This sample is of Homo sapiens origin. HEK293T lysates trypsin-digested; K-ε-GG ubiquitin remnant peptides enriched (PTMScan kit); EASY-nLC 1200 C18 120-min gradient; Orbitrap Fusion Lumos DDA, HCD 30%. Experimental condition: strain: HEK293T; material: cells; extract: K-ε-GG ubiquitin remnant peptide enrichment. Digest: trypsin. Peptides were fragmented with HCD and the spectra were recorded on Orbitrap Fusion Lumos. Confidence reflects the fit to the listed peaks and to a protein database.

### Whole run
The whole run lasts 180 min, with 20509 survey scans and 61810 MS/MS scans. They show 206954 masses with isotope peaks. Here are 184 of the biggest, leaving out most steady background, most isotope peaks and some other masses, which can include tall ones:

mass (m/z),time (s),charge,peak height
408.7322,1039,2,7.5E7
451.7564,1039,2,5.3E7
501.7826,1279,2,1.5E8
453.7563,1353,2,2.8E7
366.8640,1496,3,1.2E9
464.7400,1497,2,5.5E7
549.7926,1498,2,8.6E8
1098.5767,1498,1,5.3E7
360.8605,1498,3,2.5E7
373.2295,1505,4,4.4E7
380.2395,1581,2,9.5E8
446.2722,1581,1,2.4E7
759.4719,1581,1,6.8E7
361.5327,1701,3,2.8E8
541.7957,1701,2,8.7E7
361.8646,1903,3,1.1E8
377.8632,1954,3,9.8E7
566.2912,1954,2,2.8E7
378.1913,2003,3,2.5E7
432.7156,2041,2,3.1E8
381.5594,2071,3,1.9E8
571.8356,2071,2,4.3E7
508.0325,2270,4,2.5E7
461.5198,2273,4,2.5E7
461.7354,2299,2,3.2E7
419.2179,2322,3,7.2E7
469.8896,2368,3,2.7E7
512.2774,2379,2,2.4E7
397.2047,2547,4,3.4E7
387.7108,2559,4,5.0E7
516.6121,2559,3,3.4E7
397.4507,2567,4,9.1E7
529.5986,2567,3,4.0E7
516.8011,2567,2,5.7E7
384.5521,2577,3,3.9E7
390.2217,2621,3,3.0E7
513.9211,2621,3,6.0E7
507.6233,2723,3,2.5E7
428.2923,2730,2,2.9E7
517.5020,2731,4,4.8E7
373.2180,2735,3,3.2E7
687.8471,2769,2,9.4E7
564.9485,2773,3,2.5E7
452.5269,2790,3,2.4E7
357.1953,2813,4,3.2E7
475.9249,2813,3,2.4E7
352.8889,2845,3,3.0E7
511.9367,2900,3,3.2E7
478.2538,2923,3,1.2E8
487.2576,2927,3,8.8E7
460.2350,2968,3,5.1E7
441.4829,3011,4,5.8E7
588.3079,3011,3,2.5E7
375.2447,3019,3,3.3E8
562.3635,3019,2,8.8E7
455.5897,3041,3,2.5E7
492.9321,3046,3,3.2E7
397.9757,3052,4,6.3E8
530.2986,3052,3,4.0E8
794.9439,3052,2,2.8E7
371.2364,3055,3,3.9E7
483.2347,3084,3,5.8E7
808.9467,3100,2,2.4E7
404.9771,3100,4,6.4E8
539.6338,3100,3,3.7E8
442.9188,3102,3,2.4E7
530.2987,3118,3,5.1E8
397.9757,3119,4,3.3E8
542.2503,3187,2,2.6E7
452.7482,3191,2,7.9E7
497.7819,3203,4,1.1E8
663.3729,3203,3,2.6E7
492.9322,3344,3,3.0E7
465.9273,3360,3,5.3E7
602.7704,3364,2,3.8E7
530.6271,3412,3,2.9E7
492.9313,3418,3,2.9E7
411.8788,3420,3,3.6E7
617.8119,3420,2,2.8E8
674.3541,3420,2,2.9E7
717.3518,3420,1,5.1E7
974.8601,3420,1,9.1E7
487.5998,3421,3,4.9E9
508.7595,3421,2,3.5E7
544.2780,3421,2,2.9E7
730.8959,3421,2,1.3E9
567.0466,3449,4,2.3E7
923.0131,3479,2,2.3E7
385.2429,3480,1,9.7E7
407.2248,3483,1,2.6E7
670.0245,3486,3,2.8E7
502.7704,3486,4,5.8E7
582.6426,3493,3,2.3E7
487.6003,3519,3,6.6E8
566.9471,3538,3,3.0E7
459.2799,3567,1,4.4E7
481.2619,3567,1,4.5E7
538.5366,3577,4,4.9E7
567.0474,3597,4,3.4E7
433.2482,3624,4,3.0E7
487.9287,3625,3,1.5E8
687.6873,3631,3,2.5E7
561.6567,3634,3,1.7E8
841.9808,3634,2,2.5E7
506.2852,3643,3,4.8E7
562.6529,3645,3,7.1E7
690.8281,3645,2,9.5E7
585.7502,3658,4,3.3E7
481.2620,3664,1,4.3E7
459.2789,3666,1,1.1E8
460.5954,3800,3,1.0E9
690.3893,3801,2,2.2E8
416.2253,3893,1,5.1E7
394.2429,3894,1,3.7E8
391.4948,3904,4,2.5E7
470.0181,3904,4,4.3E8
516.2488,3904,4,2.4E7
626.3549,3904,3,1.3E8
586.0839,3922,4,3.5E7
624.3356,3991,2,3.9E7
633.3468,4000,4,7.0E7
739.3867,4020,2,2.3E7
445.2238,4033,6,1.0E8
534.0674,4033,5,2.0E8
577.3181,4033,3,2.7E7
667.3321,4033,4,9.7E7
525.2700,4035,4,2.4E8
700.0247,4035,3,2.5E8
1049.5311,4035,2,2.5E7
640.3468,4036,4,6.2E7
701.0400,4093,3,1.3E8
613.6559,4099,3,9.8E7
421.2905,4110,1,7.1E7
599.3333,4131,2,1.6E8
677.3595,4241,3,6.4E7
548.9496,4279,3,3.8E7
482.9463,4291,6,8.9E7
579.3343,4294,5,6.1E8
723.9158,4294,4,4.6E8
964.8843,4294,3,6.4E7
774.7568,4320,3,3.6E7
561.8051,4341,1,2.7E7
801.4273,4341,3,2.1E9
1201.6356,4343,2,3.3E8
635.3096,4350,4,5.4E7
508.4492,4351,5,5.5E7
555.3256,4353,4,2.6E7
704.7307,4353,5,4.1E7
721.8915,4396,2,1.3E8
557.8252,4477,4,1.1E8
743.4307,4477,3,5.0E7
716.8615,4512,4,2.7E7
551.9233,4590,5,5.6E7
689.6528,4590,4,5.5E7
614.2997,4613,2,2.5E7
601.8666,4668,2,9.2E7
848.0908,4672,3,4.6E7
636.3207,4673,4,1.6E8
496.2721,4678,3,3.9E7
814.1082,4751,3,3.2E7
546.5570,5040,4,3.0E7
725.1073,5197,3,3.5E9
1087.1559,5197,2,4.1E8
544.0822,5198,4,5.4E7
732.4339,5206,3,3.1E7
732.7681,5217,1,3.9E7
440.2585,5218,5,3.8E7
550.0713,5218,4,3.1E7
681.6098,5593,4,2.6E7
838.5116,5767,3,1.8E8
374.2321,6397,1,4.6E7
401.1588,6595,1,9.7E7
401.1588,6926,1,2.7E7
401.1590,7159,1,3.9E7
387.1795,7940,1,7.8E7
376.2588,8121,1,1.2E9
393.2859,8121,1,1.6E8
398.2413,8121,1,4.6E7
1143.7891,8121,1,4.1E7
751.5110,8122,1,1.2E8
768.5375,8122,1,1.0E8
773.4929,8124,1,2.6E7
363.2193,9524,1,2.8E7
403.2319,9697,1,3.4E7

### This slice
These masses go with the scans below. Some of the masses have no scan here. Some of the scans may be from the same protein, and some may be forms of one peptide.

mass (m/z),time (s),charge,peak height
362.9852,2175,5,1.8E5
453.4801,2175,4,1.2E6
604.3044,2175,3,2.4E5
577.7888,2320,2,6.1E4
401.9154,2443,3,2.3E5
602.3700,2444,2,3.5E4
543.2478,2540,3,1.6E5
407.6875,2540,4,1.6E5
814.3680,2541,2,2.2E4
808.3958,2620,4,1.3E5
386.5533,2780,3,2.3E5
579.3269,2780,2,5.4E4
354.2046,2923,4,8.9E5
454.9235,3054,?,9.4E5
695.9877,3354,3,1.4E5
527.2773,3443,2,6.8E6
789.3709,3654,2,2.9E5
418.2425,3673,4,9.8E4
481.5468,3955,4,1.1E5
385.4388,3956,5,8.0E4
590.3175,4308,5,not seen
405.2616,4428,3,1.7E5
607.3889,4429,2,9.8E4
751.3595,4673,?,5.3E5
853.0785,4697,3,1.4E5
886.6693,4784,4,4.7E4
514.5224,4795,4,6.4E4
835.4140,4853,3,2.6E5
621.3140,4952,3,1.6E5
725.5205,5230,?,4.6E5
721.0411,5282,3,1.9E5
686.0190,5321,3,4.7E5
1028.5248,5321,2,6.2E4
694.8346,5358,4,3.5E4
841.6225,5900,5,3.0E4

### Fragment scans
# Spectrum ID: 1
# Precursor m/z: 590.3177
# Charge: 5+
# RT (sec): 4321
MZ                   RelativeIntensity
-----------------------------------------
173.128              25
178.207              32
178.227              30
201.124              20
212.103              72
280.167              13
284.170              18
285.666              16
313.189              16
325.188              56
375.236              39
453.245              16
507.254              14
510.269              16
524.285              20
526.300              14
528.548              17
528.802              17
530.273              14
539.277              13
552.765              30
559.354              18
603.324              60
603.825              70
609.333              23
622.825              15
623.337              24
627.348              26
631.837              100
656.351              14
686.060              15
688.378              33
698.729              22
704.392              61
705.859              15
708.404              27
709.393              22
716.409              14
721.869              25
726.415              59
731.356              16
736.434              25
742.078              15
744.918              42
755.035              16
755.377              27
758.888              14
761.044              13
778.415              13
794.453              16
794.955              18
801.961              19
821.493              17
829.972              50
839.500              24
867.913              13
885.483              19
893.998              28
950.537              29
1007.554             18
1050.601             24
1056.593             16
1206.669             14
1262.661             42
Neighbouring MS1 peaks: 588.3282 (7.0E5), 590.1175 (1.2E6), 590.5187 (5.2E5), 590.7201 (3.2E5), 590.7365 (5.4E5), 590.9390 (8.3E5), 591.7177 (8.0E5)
Plausible peptides: no reliable match

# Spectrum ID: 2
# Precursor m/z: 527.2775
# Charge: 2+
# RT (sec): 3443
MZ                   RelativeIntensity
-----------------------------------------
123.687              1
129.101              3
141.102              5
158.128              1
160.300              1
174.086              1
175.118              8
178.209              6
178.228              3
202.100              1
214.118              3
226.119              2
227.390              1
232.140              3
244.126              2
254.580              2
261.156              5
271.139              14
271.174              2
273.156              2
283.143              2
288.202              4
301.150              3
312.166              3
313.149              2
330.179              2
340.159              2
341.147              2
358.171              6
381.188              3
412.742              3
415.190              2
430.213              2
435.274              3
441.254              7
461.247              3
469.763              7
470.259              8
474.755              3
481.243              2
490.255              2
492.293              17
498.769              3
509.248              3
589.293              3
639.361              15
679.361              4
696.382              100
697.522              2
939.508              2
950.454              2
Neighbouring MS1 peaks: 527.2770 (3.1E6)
Plausible peptides:
- DK(gg)GFGFIR 99%
Matched peaks: y6 696.382, y4 492.293, y5 639.361, y1 175.118, y7 2+ 469.763, b2 358.171, y2 288.202, y6-NH3 679.361, y3 435.274, y7-NH3 2+ 461.247, y2-NH3 271.174, b2-H2O 340.159, b2-NH3 341.147, a2 330.179, b3 415.190

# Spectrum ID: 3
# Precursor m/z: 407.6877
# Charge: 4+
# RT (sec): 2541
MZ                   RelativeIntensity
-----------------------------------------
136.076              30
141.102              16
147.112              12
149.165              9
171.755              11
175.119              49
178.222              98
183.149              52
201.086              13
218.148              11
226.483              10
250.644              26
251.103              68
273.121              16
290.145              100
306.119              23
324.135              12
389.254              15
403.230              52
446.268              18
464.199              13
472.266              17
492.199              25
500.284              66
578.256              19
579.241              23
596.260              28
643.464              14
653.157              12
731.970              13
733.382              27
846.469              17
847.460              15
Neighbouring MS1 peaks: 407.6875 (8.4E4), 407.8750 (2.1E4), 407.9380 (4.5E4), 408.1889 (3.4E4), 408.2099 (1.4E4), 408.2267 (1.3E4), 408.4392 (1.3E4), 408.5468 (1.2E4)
Plausible peptides:
- EGHWSK(gg)EC(cam)PIDR 90%
Matched peaks: y2 290.145, y4 500.284, y3 403.230, y1 175.119, y4 2+ 250.644, b4-H2O 492.199, b3-H2O 306.119, y2-NH3 273.121, b3 324.135

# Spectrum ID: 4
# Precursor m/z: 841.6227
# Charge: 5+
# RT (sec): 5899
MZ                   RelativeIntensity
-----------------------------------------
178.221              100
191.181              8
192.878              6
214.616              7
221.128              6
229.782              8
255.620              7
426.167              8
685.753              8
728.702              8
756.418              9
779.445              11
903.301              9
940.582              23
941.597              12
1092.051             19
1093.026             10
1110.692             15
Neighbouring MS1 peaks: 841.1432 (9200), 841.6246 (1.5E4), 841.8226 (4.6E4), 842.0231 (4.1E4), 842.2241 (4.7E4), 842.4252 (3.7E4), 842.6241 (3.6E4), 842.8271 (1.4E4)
Plausible peptides:
- C(cam)SEGSFLLTTFPRPVTVEPMDQLDDEEGLPEK(gg)LVIK 55%
- C(cam)SEGSFLLTTFPRPVTVEPMDQLDDEEGLPEKLVIK(gg) 5%
Positional isomers that this scan does not fully resolve.
Matched peaks, assuming the first: y7 940.582, y18 2+ 1092.051, y9 1110.692

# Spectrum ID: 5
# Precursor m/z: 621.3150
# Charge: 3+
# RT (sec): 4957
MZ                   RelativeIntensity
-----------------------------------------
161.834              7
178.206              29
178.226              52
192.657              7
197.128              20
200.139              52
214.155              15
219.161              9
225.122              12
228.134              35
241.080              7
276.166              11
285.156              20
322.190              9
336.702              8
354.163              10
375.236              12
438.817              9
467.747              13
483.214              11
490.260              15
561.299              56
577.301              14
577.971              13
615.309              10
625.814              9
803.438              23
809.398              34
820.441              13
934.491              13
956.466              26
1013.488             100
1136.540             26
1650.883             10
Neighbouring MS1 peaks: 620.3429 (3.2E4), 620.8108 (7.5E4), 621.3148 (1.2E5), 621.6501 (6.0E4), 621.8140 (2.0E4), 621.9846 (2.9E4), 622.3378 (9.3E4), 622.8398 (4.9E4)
Plausible peptides:
- QLEELLSDMK(gg)ADVTR 99%
Matched peaks: y5 561.299, y9 1136.540, y6 803.438, y4 490.260, a2 214.155, y7 934.491, y7 2+ 467.747, y3 375.236, b2-NH3 225.122, y2 276.166, b4-NH3 483.214, p-H2O 3+ 615.309, b3-NH3 354.163
Probable second peptide in the scan: NLGFGMGIEFR, charge 2, m/z 620.81; its peaks: b2 228.134, b3 285.156, y2 322.190, y7 809.398, y8 956.466, y9 1013.488

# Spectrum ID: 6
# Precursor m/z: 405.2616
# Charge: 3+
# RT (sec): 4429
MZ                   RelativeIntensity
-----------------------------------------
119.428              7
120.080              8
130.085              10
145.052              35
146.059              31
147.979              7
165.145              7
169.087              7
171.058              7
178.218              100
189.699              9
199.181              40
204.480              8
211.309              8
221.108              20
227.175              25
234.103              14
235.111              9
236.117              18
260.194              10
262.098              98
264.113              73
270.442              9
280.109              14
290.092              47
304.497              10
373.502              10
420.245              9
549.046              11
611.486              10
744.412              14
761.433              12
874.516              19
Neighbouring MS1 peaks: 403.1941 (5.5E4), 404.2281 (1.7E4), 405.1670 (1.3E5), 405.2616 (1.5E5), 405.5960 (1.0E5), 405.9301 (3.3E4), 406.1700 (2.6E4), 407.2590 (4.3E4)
Plausible peptides:
- LLLLQK(gg)MLK 95%
Matched peaks: a2 199.181, b2 227.175, y6 874.516, y5-NH3 744.412, y5 761.433, y2 260.194, y1-NH3 130.085

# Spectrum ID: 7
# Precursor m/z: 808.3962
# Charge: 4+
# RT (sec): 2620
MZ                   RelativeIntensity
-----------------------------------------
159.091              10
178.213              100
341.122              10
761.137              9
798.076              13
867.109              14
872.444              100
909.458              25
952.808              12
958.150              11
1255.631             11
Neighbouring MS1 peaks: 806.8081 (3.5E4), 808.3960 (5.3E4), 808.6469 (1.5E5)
Plausible peptides: no reliable match

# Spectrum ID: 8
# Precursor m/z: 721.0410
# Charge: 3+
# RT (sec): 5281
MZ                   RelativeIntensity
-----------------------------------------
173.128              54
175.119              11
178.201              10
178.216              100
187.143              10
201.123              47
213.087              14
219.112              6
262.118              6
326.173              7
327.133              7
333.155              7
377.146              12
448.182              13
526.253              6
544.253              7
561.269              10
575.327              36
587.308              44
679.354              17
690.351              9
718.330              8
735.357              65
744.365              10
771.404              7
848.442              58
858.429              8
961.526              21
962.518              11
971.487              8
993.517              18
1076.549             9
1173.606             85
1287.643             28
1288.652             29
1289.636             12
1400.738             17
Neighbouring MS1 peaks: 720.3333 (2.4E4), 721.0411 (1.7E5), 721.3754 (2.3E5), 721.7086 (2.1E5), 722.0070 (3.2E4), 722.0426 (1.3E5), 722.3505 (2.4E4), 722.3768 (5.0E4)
Plausible peptides:
- SLIDNFALNPDILC(cam)SAK(gg)R 99%
Matched peaks: y9 1173.606, y5 735.357, y6 848.442, a2 173.128, b2 201.123, y9 2+ 587.308, y4 575.327, y10 13C 1288.652, y10 1287.643, y7 961.526, y11 1400.738, internal PD 213.087, internal DNFA 448.182, internal DNF 377.146, y1 175.119, b7-NH3 744.365, b6 690.351, y8 1076.549, y5-NH3 718.330, b9-NH3 971.487, y14-NH3 2+ 858.429, internal NPD 327.133, internal NFA 333.155, internal PDI 326.173, internal NF 262.118, b5-NH3 526.253, internal FA 219.112

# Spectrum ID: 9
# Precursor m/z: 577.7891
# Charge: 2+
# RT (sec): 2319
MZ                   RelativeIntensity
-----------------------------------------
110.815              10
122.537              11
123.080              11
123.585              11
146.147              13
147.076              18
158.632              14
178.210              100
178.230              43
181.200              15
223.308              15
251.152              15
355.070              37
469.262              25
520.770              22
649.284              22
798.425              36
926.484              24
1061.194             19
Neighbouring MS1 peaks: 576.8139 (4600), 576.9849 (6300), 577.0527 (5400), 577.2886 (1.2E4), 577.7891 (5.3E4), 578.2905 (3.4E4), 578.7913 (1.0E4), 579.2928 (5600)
Plausible peptides:
- NNQSK(gg)FFR 99%
Matched peaks: y5 798.425, y3 469.262, y6 926.484, y7 2+ 520.770

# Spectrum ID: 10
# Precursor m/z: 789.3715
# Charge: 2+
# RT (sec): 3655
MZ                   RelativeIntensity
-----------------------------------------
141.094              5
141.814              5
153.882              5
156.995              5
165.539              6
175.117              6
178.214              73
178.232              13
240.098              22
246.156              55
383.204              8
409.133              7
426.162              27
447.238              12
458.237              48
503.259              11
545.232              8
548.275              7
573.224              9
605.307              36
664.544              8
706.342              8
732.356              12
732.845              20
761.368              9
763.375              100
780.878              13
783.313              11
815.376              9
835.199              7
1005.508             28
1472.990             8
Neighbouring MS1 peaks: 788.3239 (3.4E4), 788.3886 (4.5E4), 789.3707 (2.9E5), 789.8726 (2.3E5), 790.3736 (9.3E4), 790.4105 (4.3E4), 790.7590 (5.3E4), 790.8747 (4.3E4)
Plausible peptides:
- (pyro)-QQEGFK(gg)GTFPDAR 99%
Matched peaks: y7 763.375, y2 246.156, y4 458.237, y5 605.307, y8 1005.508, b4 426.162, b2 240.098, y8 2+ 503.259, b6 815.376, b5 573.224, y6 706.342, a5 545.232, b4-NH3 409.133, y1 175.117

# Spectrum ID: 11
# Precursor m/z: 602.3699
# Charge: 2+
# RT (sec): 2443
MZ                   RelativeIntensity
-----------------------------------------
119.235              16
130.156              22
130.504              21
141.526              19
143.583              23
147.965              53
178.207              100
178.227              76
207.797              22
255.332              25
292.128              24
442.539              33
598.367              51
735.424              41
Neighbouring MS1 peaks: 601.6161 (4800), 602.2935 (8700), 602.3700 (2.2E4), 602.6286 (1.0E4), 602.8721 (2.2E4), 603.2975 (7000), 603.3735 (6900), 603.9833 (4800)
Plausible peptides:
- LLK(gg)HPNIVR 90%
Matched peaks: y5 598.367, y6 735.424

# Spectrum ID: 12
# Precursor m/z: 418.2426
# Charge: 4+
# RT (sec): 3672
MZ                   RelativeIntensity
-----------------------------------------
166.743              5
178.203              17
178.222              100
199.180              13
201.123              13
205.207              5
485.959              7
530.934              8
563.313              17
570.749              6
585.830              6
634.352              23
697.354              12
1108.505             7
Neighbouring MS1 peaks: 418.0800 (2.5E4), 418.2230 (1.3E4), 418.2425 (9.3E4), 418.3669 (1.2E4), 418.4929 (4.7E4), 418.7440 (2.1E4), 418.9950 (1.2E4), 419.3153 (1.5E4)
Plausible peptides:
- DLKPENLLLASK(gg)SK 55%
Matched peaks: y5 634.352, y4 563.313, a2 201.123, b6 697.354

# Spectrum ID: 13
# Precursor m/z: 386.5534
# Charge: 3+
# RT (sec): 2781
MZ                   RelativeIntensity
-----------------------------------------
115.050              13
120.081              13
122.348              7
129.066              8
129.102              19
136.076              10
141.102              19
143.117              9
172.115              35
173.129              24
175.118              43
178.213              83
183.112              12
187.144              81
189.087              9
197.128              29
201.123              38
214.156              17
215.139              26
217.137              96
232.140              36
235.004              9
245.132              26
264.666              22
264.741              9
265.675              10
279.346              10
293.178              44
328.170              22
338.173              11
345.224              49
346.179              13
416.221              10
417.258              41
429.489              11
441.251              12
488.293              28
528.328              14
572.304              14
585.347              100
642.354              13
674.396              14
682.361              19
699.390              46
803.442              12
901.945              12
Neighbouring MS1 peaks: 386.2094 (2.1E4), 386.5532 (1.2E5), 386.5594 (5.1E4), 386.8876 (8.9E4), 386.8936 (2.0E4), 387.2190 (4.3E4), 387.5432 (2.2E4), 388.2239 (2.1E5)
Plausible peptides:
- MLTINPAK(gg)R 99%
Matched peaks: y4 585.347, a2 217.137, internal LT-CO 187.144, y5 699.390, y4 2+ 293.178, y1 175.118, y2 417.258, internal LT-H2O 197.128, y3 488.293, internal LT 215.139, b2 245.132, b3-H2O 328.170, y5-NH3 682.361, b3 346.179, b4-H2O 441.251

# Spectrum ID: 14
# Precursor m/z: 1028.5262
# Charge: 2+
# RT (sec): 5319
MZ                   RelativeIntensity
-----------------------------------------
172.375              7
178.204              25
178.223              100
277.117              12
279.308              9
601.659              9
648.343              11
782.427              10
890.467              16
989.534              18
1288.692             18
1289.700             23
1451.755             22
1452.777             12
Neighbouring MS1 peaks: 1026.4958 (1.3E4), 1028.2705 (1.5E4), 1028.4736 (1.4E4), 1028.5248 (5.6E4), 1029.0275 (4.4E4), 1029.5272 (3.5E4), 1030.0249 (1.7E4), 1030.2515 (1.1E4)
Plausible peptides:
- SLFEQYGK(gg)VLEC(cam)DIIK 90%
Matched peaks: y10 13C 1289.700, y11 1451.755, y10 1288.692, y8 989.534, y7 890.467, y5 648.343

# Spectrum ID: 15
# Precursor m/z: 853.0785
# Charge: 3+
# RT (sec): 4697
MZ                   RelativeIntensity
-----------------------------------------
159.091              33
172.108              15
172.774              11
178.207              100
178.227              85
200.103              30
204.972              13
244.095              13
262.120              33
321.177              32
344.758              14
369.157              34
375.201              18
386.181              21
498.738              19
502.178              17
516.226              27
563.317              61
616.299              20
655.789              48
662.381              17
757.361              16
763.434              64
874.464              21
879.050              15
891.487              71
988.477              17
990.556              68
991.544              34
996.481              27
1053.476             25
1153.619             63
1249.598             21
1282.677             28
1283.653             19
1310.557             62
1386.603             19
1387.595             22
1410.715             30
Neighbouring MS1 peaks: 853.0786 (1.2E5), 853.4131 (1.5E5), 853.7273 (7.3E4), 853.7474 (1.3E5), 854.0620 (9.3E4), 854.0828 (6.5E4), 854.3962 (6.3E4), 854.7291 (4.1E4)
Plausible peptides:
- QAWFIENEEQEYVQTVK(gg)SSK 99%
Matched peaks: y7 891.487, y8 990.556, y6 763.434, y9 1153.619, y4 563.317, b3-NH3 369.157, W immonium 159.091, y3 321.177, b2 200.103, y11 1410.715, b4-NH3 516.226, b11-H2O 13C 1387.595, b3 386.181, y7-NH3 874.464, b11-H2O 1386.603, internal ENEE 502.178, y5 662.381, b6-H2O 757.361, a2 172.108

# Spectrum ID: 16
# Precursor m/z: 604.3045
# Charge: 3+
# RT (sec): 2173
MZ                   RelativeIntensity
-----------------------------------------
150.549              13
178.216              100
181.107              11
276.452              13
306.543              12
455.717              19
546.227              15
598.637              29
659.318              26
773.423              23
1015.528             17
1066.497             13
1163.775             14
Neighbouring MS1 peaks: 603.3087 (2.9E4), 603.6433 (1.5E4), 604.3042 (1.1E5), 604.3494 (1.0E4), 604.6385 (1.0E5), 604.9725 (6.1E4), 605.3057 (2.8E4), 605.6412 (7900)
Plausible peptides:
- RMEELHNQEVQK(gg)R 90%
Matched peaks: p-NH3 3+ 598.637, b5 659.318, y5 773.423, b7 2+ 455.717, y7 1015.528, b4 546.227

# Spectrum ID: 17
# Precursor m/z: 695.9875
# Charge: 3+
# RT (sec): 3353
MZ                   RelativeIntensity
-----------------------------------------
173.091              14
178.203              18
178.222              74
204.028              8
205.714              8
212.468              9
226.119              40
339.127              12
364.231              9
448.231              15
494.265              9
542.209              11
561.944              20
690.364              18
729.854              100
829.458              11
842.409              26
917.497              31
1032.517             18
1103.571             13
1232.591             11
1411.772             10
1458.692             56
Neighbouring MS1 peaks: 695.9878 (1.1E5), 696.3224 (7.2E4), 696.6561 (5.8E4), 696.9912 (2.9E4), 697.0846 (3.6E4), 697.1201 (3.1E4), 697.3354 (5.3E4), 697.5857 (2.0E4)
Plausible peptides:
- EASDPQPEEADGGLK(gg)SWR 90%
Matched peaks: y12 2+ 729.854, y12 1458.692, internal PQ 226.119, y7 917.497, y14 2+ 842.409, y4 690.364, y8 1032.517, y3 448.231, a2 173.091, y9 1103.571, internal PEEAD 542.209, y10 1232.591

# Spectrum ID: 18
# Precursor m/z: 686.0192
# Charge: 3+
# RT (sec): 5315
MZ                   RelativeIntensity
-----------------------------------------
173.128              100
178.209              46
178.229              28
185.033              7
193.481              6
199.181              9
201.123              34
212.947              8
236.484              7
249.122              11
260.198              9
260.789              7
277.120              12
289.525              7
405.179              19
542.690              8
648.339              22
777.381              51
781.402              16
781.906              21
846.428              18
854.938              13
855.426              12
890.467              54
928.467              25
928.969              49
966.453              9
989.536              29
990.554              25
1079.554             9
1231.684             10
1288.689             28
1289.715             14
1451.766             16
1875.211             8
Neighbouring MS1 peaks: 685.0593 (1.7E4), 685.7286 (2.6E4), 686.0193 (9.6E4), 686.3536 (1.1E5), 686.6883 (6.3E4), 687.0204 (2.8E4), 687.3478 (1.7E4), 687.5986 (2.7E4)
The same neutral mass as scan 14, in a different charge state and at about the same time. Recurring here: that scan's y5, y7, y8, y10 and y11.
Plausible peptides:
- SLFEQYGK(gg)VLEC(cam)DIIK 99%
Matched peaks: a2 173.128, y7 890.467, y6 777.381, y14 2+ 13C 928.969, b2 201.123, y8 989.536, y10 1288.689, y14 2+ 928.467, y5 648.339, y12-NH3 2+ 781.906, internal FEQ 405.179, y13-NH3 2+ 846.428, y11 1451.766, y12-H2O 2+ 781.402, y13 2+ 854.938, internal FE 277.120, internal FE-CO 249.122, y9 1231.684, y2 260.198

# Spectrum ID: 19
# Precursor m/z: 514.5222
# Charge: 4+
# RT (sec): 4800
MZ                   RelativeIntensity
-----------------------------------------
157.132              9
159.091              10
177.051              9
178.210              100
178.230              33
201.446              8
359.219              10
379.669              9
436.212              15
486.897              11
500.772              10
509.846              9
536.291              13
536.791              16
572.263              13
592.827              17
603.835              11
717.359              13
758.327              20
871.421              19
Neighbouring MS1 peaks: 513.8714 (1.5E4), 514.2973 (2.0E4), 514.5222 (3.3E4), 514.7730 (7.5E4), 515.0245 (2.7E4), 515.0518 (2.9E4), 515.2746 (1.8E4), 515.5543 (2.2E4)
Plausible peptides:
- RHDYWLLAGIINHGYAR 90%
Matched peaks: b5 758.327, b6 871.421, y11 2+ 592.827, y10 2+ 13C 536.791, b6 2+ 436.212, b4 572.263, y10 2+ 536.291, W immonium 159.091, y9 2+ 500.772, b5 2+ 379.669

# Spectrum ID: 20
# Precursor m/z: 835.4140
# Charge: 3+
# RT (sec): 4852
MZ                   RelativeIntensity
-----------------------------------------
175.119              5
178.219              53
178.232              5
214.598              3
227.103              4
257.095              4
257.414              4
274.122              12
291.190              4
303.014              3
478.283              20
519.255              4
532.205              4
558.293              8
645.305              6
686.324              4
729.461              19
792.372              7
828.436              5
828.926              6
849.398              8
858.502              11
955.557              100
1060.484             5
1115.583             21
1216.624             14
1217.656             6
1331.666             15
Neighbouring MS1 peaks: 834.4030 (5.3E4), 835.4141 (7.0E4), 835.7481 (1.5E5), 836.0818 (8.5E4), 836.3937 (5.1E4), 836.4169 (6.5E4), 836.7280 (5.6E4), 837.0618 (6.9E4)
Plausible peptides:
- IC(cam)EK(gg)FGPNLDTC(cam)PEGTILGLR 99%
Matched peaks: y9 955.557, y10 1115.583, y9 2+ 478.283, y7 729.461, y12 1331.666, y11 1216.624, b2 274.122, y8 858.502, b6 849.398, y10 2+ 558.293, b5 792.372, b4 645.305, y1 175.119, y15 2+ 828.436, b8 1060.484, b11-H2O 2+ 686.324, internal EK(gg)F 519.255, internal PE 227.103

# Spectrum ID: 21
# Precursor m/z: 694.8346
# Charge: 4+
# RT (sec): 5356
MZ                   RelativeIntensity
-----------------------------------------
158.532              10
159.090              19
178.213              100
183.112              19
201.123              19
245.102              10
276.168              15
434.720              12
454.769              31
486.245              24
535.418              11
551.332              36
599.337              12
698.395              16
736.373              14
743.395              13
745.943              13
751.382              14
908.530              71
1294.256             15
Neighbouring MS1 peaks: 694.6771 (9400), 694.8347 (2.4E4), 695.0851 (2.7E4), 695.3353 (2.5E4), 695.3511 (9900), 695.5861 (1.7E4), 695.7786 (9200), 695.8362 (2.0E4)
Plausible peptides:
- EVNSTDWDSK(gg)MGFWAPLVLSHSR 60%
Matched peaks: y8 908.530, y8 2+ 454.769, y4 486.245, W immonium 159.090, a2 201.123, y6 698.395

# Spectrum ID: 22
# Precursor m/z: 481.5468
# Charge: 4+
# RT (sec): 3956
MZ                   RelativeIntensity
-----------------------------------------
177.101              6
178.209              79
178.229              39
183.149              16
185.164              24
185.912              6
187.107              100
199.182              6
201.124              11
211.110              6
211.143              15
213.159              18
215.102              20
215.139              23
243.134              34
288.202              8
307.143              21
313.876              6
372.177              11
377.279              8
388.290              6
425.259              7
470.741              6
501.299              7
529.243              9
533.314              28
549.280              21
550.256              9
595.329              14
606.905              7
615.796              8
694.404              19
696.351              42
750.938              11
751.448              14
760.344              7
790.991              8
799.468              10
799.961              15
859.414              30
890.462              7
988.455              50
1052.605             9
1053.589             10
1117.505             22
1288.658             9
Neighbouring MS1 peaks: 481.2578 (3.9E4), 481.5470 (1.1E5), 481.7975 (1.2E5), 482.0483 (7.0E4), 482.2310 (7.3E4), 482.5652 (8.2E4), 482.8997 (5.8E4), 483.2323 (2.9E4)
Plausible peptides:
- LVIPLVVHSAQK(gg)VHLR 99%
Matched peaks: y13 3+ 533.314, a2 185.164, y11 2+ 694.404, b2 213.159, y9 2+ 595.329, y12 2+ 750.938, y13 2+ 799.468, y8 1052.605, y2 288.202, y3 425.259

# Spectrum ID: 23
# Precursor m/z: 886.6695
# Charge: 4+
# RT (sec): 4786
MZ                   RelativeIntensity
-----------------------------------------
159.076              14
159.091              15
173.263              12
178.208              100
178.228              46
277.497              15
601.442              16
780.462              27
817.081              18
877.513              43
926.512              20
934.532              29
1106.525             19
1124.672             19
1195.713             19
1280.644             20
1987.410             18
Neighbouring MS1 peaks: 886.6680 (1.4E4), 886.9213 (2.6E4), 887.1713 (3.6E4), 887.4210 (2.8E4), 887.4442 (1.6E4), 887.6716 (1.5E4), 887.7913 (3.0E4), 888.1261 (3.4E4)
Plausible peptides:
- SAGTQGDMEK(gg)ADMVDGIKESVC(cam)WGPPPAASPLK 30%
- SAGTQGDMEKADMVDGIK(gg)ESVC(cam)WGPPPAASPLK 25%
Positional isomers that this scan does not fully resolve.
Matched peaks, assuming the first: y9 877.513, y10 934.532, y8 780.462, y12 1280.644, W immonium 159.091, b2 159.076

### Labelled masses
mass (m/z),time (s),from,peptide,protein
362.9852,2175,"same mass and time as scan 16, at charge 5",RMEELHNQEVQK(gg)R,NONO
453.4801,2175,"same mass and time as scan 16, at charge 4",RMEELHNQEVQK(gg)R,NONO
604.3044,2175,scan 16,RMEELHNQEVQK(gg)R,NONO
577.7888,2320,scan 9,NNQSK(gg)FFR,CHD4 (or a close relative)
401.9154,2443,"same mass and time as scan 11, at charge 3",LLK(gg)HPNIVR,CAMK2D (or a close relative)
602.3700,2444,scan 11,LLK(gg)HPNIVR,CAMK2D (or a close relative)
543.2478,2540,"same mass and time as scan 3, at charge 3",EGHWSK(gg)EC(cam)PIDR,RBM4
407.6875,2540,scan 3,EGHWSK(gg)EC(cam)PIDR,RBM4
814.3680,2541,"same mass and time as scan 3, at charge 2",EGHWSK(gg)EC(cam)PIDR,RBM4
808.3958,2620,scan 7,unknown,-
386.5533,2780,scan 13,MLTINPAK(gg)R,CAMK2D (or a close relative)
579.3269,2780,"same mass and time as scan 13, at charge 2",MLTINPAK(gg)R,CAMK2D (or a close relative)
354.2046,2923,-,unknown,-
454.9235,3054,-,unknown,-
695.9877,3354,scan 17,EASDPQPEEADGGLK(gg)SWR,CAPZA1
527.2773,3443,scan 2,DK(gg)GFGFIR,NONO
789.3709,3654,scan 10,(pyro)-QQEGFK(gg)GTFPDAR,NONO
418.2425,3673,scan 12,DLKPENLLLASK(gg)SK (uncertain),"CAMK2D, if the peptide is right"
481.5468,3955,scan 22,LVIPLVVHSAQK(gg)VHLR,RIF1
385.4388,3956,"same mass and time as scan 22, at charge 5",LVIPLVVHSAQK(gg)VHLR,RIF1
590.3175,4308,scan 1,unknown,-
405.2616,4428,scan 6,LLLLQK(gg)MLK,CHD4
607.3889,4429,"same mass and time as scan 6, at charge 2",LLLLQK(gg)MLK,CHD4
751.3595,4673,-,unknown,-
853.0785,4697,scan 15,QAWFIENEEQEYVQTVK(gg)SSK,ANXA1
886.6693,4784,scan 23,SAGTQGDMEK(gg)ADMVDGIKESVC(cam)WGPPPAASPLK (only a guess),"NEURL4, if the peptide is right"
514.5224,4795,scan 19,RHDYWLLAGIINHGYAR,CHD4
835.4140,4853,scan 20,IC(cam)EK(gg)FGPNLDTC(cam)PEGTILGLR,NEURL4
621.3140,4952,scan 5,QLEELLSDMK(gg)ADVTR,CHD4 (or a close relative)
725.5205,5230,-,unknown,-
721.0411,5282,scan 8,SLIDNFALNPDILC(cam)SAK(gg)R,RIF1
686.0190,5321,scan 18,SLFEQYGK(gg)VLEC(cam)DIIK,RBM4 (or a close relative)
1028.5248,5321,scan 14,SLFEQYGK(gg)VLEC(cam)DIIK,RBM4 (or a close relative)
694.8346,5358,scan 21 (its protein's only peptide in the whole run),EVNSTDWDSK(gg)MGFWAPLVLSHSR (uncertain),"CHMP7, if the peptide is right (rests on one peptide)"
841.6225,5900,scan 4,C(cam)SEGSFLLTTFPRPVTVEPMDQLDDEEGLPEK(gg)LVIK (uncertain),"NONO, if the peptide is right"

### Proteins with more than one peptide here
- Scans 2, 10 and 16: 3 peptides of Non-POU domain-containing octamer-binding protein (NONO, Q15233). These scans cover residues 108-115, 325-337 and 366-378 of its 471 residues. Scan 4 may belong here too.
- Scans 3, 14 and 18: 2 peptides of RNA-binding protein 4 (RBM4, Q9BWF3). These scans cover residues 20-35 and 168-179 of its 364 residues. 1 of the peptides could also come from a close relative.
- Scans 5, 6, 9 and 19: 4 peptides of Chromodomain-helicase-DNA-binding protein 4 (CHD4, Q14839). These scans cover residues 880-887, 1052-1060, 1732-1748 and 1856-1870 of its 1912 residues. 2 of the peptides could also come from a close relative.
- Scans 8 and 22: 2 peptides of Telomere-associated protein RIF1 (RIF1, Q5UIP0). These scans cover residues 187-202 and 299-316 of its 2472 residues.
- Scans 11 and 13: 2 peptides of Calcium/calmodulin-dependent protein kinase type II subunit delta (CAMK2D, Q13557). These scans cover residues 67-75 and 252-260 of its 499 residues. Each could also come from a close relative. Scan 12 may belong here too.